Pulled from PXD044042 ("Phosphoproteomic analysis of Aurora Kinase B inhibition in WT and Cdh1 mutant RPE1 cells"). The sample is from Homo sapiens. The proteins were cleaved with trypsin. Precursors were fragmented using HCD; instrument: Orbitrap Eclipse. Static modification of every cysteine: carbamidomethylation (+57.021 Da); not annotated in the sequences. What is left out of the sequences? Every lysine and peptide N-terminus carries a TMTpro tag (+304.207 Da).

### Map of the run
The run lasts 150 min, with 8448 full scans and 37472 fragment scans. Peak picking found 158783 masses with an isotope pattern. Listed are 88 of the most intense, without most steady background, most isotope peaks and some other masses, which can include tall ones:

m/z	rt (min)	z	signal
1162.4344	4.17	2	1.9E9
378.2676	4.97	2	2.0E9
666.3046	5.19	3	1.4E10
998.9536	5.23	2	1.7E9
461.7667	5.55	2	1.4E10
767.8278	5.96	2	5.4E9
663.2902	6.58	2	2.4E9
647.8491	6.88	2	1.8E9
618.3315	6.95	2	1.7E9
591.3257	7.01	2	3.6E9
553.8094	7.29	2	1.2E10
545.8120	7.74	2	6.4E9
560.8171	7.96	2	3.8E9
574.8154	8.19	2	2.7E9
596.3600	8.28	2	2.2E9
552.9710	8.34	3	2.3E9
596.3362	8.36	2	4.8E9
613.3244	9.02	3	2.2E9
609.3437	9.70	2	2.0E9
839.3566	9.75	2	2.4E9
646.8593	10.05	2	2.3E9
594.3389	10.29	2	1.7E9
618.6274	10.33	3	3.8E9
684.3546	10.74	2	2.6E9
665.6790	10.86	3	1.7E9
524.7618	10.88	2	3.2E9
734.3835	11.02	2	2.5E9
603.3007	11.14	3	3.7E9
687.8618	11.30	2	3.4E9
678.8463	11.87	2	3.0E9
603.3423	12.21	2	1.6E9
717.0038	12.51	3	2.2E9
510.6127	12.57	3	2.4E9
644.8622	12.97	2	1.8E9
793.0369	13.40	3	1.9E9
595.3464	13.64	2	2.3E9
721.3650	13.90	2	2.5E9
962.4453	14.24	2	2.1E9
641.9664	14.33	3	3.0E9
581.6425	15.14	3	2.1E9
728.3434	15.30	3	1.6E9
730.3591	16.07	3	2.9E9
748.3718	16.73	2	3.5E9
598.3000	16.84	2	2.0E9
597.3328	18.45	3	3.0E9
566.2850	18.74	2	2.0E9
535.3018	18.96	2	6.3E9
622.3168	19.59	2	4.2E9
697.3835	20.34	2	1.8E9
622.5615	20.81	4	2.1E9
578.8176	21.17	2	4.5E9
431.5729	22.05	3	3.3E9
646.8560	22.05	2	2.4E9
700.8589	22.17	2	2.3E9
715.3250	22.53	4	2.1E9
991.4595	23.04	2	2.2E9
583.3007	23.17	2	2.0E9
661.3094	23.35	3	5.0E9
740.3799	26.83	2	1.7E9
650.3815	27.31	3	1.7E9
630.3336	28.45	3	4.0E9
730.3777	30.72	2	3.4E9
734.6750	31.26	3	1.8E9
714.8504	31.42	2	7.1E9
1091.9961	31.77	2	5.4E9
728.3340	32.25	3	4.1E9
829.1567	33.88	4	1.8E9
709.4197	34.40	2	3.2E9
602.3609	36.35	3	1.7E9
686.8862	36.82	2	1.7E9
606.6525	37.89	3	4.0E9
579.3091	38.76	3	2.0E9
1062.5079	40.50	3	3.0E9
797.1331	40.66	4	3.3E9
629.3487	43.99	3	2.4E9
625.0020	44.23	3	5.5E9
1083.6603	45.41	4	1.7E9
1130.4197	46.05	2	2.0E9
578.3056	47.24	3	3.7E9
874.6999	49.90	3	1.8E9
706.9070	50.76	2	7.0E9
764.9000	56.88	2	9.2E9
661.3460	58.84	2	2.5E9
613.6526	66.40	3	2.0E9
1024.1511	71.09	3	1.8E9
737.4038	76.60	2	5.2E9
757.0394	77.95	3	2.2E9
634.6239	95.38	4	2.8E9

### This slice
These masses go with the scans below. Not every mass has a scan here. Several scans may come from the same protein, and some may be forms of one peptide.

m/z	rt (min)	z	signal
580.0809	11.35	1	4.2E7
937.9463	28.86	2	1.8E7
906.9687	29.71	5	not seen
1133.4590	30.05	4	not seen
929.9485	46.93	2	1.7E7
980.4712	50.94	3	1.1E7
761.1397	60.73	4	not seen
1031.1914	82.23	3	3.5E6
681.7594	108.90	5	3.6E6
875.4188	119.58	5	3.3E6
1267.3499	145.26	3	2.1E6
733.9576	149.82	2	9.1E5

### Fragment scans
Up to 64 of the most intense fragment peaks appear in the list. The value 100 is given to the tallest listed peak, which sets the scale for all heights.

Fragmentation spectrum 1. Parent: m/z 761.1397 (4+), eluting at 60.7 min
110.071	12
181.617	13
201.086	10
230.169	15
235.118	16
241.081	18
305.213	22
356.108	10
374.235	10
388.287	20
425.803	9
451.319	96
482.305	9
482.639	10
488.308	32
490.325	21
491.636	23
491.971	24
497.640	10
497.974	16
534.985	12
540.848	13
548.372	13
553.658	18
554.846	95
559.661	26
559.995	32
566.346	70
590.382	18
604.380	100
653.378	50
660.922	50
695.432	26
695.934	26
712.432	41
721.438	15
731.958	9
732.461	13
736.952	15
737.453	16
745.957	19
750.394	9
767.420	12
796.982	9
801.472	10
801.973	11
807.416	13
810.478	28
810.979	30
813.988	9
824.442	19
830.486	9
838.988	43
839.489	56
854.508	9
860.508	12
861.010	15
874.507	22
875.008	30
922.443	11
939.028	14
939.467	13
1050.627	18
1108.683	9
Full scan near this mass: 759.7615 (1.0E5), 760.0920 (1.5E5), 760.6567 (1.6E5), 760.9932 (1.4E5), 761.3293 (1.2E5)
Candidate: KLEEVLS[Phospho]TEGAEENGNSDK [80%] / KLEEVLST[Phospho]EGAEENGNSDK [5%]
The peaks do not settle the modification site.
Assigned peaks (best match): 201.09 internal AE | 305.21 whole tag | 425.80 b2^2 | 451.32 y1 | 490.33 b3^2 | 554.85 b4^2 | 566.35 y2 | 604.38 b5^2 | 653.38 y3 | 660.92 b6^2 | 695.43 b7-H3PO4^2 | 695.93 b7-H3PO4^2 iso1 | 745.96 b8-H3PO4^2 | 750.39 y4-NH3 | 767.42 y4 | 807.42 y5-NH3 | 810.48 b9-H3PO4^2 | 810.98 b9-H3PO4^2 iso1 | 824.44 y5 | 838.99 b10-H3PO4^2 | 839.49 b10-H3PO4^2 iso1 | 874.51 b11-H3PO4^2 | 875.01 b11-H3PO4^2 iso1 | 939.03 b12-H3PO4^2 | 1108.68 b4

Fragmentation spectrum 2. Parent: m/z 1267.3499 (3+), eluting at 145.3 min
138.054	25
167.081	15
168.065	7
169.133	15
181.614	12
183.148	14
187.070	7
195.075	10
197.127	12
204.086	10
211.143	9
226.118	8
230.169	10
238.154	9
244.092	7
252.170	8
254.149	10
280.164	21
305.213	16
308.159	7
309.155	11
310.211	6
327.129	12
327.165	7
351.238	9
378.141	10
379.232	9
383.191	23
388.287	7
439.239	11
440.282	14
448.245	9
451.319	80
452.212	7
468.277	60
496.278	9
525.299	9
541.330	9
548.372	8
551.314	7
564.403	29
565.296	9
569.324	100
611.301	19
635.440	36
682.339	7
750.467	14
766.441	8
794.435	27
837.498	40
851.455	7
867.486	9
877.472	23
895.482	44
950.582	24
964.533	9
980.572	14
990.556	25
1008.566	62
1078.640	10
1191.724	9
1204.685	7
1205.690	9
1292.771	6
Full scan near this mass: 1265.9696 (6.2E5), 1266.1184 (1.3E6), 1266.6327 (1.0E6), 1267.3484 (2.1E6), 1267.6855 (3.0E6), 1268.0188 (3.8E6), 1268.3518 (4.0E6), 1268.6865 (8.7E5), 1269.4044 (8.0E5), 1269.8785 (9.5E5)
Candidate: YTPQTLPVGELDAVS[Phospho]PIVNETLQLSDALK [98%]
Assigned peaks: 169.13 internal PV-CO | 183.15 internal LP-CO | 187.07 internal GE | 197.13 internal PV | 211.14 internal LP | 226.12 internal PQ | 244.09 internal NE | 254.15 internal PVG | 305.21 whole tag | 309.16 internal TPQ-H2O | 310.21 internal LPV | 327.17 internal TPQ | 378.14 internal S[Phospho]PI | 383.19 internal PVGE | 440.28 a1 | 451.32 y1 | 468.28 b1 | 496.28 internal PVGEL | 541.33 a2 | 551.31 b2-H2O | 564.40 y2 | 569.32 b2 | 611.30 internal PVGELD | 635.44 y3 | 750.47 y4 | 766.44 a4 | 794.44 b4 | 837.50 y5 | 867.49 a5 | 877.47 b5-H2O | 895.48 b5 | 950.58 y6 | 980.57 a6 | 990.56 b6-H2O | 1008.57 b6 | 1078.64 y7 | 1191.72 y8 | 1204.69 b8 | 1205.69 b8 iso1 | 1292.77 y9

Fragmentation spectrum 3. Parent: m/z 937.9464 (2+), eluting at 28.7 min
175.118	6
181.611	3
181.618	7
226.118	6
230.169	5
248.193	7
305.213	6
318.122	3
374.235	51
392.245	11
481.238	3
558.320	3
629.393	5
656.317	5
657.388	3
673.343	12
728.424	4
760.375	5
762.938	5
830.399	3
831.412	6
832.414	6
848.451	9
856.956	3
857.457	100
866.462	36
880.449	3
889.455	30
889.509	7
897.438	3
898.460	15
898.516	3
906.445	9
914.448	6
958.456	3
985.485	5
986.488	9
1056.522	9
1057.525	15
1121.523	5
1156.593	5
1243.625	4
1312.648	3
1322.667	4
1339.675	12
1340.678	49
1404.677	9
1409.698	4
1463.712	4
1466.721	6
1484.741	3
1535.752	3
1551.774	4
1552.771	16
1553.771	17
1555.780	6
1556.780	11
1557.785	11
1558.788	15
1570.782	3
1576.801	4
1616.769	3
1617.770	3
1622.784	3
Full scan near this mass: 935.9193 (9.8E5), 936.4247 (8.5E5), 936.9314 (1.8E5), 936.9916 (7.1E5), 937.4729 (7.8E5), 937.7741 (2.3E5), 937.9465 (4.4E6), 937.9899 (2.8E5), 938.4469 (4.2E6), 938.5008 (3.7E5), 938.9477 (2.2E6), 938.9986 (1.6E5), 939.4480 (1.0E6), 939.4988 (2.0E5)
Candidate: SPS[Phospho]VAAM[Oxidation]ASPQLCR [45%] / S[Phospho]PSVAAM[Oxidation]ASPQLCR [45%]
The peaks do not settle the modification site.
Assigned peaks (best match): 175.12 y1 | 305.21 whole tag | 318.12 y2-NH3 | 392.25 b1 | 558.32 b3-H3PO4 | 656.32 y5-NH3 | 657.39 b4-H3PO4 | 673.34 y5 | 728.42 b5-H3PO4 | 760.38 y6 | 831.41 y7 | 832.41 y7 iso1 | 897.44 b6 | 914.45 y8-CH4SO | 985.49 y9-CH4SO | 1056.52 y10-CH4SO

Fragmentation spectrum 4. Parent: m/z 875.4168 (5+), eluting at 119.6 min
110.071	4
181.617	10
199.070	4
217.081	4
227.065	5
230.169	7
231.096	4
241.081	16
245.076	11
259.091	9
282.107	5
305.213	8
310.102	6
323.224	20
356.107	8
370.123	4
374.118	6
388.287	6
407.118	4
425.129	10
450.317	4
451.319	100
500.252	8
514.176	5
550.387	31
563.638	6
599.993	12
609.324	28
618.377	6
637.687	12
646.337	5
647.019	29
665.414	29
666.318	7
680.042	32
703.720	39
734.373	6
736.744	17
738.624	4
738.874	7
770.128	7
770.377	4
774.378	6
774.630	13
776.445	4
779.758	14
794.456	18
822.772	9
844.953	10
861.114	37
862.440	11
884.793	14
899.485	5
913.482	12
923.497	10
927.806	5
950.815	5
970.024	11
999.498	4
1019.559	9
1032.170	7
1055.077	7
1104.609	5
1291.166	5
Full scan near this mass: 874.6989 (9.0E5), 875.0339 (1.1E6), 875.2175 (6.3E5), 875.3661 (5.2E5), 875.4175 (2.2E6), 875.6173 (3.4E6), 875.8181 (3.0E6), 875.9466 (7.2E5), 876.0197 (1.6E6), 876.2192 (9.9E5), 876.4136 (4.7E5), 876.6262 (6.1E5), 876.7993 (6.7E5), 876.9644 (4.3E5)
Candidate: unknown

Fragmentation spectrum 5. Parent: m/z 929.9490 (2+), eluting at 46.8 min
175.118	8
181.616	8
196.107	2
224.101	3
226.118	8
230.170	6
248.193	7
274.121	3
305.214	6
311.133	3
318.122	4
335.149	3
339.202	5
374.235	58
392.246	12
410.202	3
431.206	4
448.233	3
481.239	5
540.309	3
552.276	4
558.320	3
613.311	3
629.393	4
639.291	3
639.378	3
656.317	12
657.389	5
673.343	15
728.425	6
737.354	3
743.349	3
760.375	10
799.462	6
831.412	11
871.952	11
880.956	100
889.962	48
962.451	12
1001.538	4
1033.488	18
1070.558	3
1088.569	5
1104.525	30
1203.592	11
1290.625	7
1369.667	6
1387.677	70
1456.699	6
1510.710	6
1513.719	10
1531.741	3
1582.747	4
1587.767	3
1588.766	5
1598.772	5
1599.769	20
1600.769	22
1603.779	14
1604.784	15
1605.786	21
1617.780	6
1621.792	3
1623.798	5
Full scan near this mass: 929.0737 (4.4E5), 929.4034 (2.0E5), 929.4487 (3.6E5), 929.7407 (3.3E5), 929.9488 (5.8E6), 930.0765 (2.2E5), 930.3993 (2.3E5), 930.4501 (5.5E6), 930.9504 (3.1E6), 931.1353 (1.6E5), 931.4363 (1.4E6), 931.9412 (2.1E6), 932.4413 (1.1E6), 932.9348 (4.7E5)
Candidate: S[Phospho]PSVAAMASPQLCR [99%]
Assigned peaks: 175.12 y1 | 226.12 internal PQ | 274.12 internal LC | 305.21 whole tag | 318.12 y2-NH3 | 335.15 y2 | 339.20 internal PQL | 431.21 y3-NH3 | 448.23 y3 | 558.32 b3-H3PO4 | 656.32 y5-NH3 | 657.39 b4-H3PO4 | 673.34 y5 | 728.43 b5-H3PO4 | 737.35 b4-H2O | 743.35 y6-NH3 | 760.38 y6 | 799.46 b6-H3PO4 | 831.41 y7 | 880.96 parent-H3PO4^2 | 962.45 y8 | 1001.54 b8-H3PO4 | 1033.49 y9 | 1088.57 b9-H3PO4 | 1104.53 y10 | 1203.59 y11 | 1290.63 y12 | 1369.67 y13-H2O | 1387.68 y13

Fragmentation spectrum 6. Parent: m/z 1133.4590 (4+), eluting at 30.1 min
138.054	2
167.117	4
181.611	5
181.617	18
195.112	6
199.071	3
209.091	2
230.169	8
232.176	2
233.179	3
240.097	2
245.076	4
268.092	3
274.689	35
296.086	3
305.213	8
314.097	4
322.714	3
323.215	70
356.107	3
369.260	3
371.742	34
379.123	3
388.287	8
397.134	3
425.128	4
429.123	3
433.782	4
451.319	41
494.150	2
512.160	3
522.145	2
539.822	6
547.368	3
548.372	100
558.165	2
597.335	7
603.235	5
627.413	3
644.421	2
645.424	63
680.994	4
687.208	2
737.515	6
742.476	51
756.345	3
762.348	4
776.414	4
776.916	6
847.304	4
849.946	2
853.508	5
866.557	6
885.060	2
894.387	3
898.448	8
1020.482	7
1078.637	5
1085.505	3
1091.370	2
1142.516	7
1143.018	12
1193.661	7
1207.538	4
Candidate: KEPDDSRDEDEDEDES[Phospho]S[Phospho]EEDS[Phospho]EDEEPPPK [75%]
Assigned peaks: 167.12 internal PP-CO | 195.11 internal PP | 245.08 internal DE | 274.69 y2^2 | 305.21 whole tag | 323.22 y3^2 | 369.26 b1^2 | 371.74 y4^2 | 433.78 b2^2 | 451.32 y1 | 539.82 b4^2 | 548.37 y2 | 597.34 b5^2 | 627.41 y3-H2O | 645.42 y3 | 737.52 b1 | 742.48 y4 | 776.41 b8^2 | 776.92 b8^2 iso1 | 853.51 y5-H2O | 866.56 b2 | 898.45 b10^2 | 1020.48 b12^2 | 1078.64 b4 | 1142.52 b14^2 | 1143.02 b14^2 iso1 | 1193.66 b5

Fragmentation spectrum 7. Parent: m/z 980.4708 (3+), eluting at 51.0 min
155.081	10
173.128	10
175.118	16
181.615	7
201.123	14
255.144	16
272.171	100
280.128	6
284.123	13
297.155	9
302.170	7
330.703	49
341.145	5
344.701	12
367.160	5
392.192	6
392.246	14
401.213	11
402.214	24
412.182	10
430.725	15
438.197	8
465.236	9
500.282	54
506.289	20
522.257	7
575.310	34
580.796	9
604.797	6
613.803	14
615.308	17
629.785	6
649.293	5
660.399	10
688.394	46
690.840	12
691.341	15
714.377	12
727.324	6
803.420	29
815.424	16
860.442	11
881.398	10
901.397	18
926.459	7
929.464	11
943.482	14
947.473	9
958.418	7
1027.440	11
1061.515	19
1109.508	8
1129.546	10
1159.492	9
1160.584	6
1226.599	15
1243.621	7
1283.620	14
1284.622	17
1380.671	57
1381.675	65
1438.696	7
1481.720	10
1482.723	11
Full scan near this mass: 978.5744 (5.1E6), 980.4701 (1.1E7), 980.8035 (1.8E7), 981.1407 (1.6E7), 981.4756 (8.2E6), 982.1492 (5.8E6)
Candidate: SNS[Phospho]IDGSNVTVTPGPGEQTVDVEPR [99%]
Assigned peaks: 155.08 internal PG | 173.13 internal VT-CO | 175.12 y1 | 201.12 internal VT | 255.14 y2-NH3 | 272.17 y2 | 284.12 internal PGE | 302.17 internal TVT | 341.15 internal GPGE | 392.25 b1 | 401.21 y3 | 412.18 internal PGEQ | 438.20 internal PGPGE | 500.28 y4 | 506.29 b2 | 575.31 b3-H3PO4 | 604.80 y11-H2O^2 | 613.80 y11^2 | 615.31 y5 | 688.39 b4-H3PO4 | 690.84 y13^2 | 691.34 y13^2 iso1 | 714.38 y6 | 803.42 b5-H3PO4 | 815.42 y7 | 860.44 b6-H3PO4 | 901.40 b5 | 926.46 y8-NH3 | 943.48 y8 | 947.47 b7-H3PO4 | 958.42 b6 | 1027.44 b7-H2O | 1061.52 b8-H3PO4 | 1129.55 y10 | 1159.49 b8 | 1160.58 b9-H3PO4 | 1226.60 y11 | 1283.62 y12 | 1284.62 y12 iso1 | 1380.67 y13 | 1381.68 y13 iso1 | 1481.72 y14 | 1482.72 y14 iso1

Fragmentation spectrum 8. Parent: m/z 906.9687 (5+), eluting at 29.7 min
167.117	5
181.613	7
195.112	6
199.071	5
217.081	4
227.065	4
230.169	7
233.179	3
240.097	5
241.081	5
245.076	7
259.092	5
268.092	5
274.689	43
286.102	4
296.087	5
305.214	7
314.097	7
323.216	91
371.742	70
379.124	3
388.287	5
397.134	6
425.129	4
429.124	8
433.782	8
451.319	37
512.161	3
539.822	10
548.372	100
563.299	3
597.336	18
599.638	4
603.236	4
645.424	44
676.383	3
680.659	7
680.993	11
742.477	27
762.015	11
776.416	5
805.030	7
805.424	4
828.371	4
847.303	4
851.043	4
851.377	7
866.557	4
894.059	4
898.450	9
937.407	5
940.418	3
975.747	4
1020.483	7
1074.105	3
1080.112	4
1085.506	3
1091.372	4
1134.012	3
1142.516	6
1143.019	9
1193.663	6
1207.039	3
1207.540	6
Candidate: KEPDDSRDEDEDEDES[Phospho]S[Phospho]EEDS[Phospho]EDEEPPPK [75%]
Assigned peaks: 167.12 internal PP-CO | 195.11 internal PP | 217.08 internal DE-CO | 227.07 internal DE-H2O | 241.08 internal EE-H2O | 245.08 internal DE | 259.09 internal EE | 274.69 y2^2 | 305.21 whole tag | 323.22 y3^2 | 371.74 y4^2 | 433.78 b2^2 | 451.32 y1 | 539.82 b4^2 | 548.37 y2 | 597.34 b5^2 | 645.42 y3 | 680.66 b12^3 | 680.99 b12^3 iso1 | 742.48 y4 | 762.02 b14^3 | 776.42 b8^2 | 805.03 b15^3 | 866.56 b2 | 898.45 b10^2 | 1020.48 b12^2 | 1134.01 b14-NH3^2 | 1142.52 b14^2 | 1143.02 b14^2 iso1 | 1193.66 b5 | 1207.04 b15^2 | 1207.54 b15^2 iso1

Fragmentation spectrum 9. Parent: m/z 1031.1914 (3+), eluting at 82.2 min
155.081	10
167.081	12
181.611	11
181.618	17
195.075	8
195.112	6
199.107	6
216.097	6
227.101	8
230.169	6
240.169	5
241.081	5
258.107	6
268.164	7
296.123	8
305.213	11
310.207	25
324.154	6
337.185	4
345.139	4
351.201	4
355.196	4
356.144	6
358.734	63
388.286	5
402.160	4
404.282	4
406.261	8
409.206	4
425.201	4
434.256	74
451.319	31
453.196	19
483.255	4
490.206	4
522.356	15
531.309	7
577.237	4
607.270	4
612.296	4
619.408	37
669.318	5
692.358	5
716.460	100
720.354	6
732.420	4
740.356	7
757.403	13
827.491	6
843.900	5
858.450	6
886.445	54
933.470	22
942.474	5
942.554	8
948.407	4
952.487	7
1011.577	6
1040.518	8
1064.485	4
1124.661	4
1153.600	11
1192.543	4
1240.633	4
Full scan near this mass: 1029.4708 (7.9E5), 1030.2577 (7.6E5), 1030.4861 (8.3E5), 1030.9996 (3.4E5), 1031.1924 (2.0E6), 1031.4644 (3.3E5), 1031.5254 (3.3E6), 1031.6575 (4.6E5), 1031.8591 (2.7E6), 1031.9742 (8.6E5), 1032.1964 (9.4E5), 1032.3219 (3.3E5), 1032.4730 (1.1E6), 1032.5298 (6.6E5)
Candidate: EPPEEPGLSQEGAMLLS[Phospho]PEPPAK [99%]
Assigned peaks: 155.08 internal PG | 195.11 internal PP | 199.11 internal PE-CO | 216.10 internal SQ | 227.10 internal PE | 258.11 internal QE | 268.16 internal PGL | 305.21 whole tag | 310.21 y3^2 | 324.15 internal PPE | 345.14 internal SQE | 355.20 internal PGLS | 356.14 internal PEE | 358.73 y4^2 | 402.16 internal SQEG | 406.26 a1 | 434.26 b1 | 451.32 y1 | 453.20 internal PPEE | 483.26 internal PGLSQ | 522.36 y2 | 531.31 b2 | 607.27 internal PPEEPG | 612.30 internal PGLSQE | 619.41 y3 | 716.46 y4 | 757.40 b4 | 827.49 y5-H2O | 858.45 a5 | 886.45 b5 | 942.55 y6 | 1011.58 y7-H3PO4 | 1040.52 b7 | 1124.66 y8-H3PO4 | 1153.60 b8 | 1240.63 b9

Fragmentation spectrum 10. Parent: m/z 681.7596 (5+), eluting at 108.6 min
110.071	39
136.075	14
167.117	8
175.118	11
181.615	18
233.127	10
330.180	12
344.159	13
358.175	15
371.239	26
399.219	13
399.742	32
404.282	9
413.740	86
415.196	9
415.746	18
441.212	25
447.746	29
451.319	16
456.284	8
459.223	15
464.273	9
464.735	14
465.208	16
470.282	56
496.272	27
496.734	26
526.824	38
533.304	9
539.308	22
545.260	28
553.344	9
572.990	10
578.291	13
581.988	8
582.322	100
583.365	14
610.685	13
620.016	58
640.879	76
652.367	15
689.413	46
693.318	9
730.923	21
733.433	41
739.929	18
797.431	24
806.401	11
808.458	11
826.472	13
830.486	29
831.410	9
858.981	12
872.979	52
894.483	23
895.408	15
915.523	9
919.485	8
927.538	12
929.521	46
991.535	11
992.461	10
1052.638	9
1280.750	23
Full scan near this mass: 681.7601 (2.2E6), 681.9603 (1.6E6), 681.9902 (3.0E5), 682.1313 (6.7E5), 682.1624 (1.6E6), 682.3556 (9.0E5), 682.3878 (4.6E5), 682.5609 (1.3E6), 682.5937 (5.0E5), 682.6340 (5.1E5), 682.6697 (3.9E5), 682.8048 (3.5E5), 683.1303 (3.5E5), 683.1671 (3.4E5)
Candidate: VLGDHLLLDPTHELPPYTPPPM[Oxidation]LS[Phospho]PVR [99%]
Assigned peaks: 110.07 H immonium | 136.08 Y immonium | 175.12 y1 | 358.18 internal PPY | 371.24 y3 | 399.22 y7-H3PO4^2 | 404.28 b1 | 413.74 b5^2 | 447.75 y8-H3PO4^2 | 459.22 internal PPYT | 464.74 y8-CH4SO^2 | 465.21 internal PTHE | 470.28 b6^2 | 496.27 y9-H3PO4^2 | 496.73 y8^2 | 526.82 b7^2 | 539.31 b12^3 | 545.26 y9^2 | 553.34 y5-H3PO4 | 578.29 internal PTHEL | 582.32 b13^3 | 583.37 b8^2 | 620.02 b14^3 | 640.88 b9^2 | 652.37 b15^3 | 689.41 b4 | 730.92 b11-H2O^2 | 739.93 b11^2 | 797.43 y7-H3PO4 | 808.46 b12^2 | 826.47 b5 | 831.41 y7-CH4SO | 872.98 b13^2 | 894.48 y8-H3PO4 | 895.41 y7 | 929.52 b14^2 | 991.54 y9-H3PO4 | 992.46 y8 | 1052.64 b7 | 1280.75 b9

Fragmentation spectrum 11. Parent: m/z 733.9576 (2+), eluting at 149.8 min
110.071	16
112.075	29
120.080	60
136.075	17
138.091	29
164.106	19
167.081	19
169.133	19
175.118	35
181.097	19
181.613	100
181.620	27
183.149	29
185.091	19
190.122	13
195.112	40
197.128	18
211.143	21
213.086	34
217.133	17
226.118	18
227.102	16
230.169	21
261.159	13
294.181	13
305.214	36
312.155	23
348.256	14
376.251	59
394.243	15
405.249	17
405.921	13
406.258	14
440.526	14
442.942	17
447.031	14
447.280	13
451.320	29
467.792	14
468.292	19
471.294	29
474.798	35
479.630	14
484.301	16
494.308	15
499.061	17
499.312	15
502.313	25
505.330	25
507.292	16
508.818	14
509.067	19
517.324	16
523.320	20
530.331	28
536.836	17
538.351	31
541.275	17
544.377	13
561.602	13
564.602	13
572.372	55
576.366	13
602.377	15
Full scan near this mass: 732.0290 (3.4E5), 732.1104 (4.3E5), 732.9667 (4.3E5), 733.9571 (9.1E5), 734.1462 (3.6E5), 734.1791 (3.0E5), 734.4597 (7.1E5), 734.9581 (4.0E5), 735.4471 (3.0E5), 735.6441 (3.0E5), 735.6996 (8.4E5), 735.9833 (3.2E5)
Candidate: unidentified

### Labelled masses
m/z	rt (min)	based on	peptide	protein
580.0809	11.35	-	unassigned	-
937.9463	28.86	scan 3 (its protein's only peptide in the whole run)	SPS[Phospho]VAAM[Oxidation]ASPQLCR (site uncertain)	MPST (rests on one peptide)
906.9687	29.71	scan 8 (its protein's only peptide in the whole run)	KEPDDSRDEDEDEDES[Phospho]S[Phospho]EEDS[Phospho]EDEEPPPK (uncertain)	HP1BP3, if the peptide is right (rests on one peptide)
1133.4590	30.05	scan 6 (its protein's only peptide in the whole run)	KEPDDSRDEDEDEDES[Phospho]S[Phospho]EEDS[Phospho]EDEEPPPK (uncertain)	HP1BP3, if the peptide is right (rests on one peptide)
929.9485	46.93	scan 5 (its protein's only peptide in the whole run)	S[Phospho]PSVAAMASPQLCR	MPST (rests on one peptide)
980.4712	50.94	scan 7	SNS[Phospho]IDGSNVTVTPGPGEQTVDVEPR	TRERF1
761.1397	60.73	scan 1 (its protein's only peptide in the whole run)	KLEEVLS[Phospho]TEGAEENGNSDK (site uncertain)	PPM1G (rests on one peptide)
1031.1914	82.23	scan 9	EPPEEPGLSQEGAMLLS[Phospho]PEPPAK	SETD1B
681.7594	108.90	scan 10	VLGDHLLLDPTHELPPYTPPPM[Oxidation]LS[Phospho]PVR	TRERF1
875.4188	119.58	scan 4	unassigned	-
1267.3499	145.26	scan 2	YTPQTLPVGELDAVS[Phospho]PIVNETLQLSDALK	SETD1B
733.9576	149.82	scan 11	unassigned	-

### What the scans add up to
- Scans 2 and 9: 2 peptides of Histone-lysine N-methyltransferase SETD1B (SETD1B, Q9UPS6). These scans cover residues 197-225 and 1267-1289 of its 1966 residues.
- Scans 7 and 10: 2 peptides of Transcriptional-regulating factor 1 (TRERF1, Q96PN7). These scans cover residues 692-718 and 756-780 of its 1200 residues.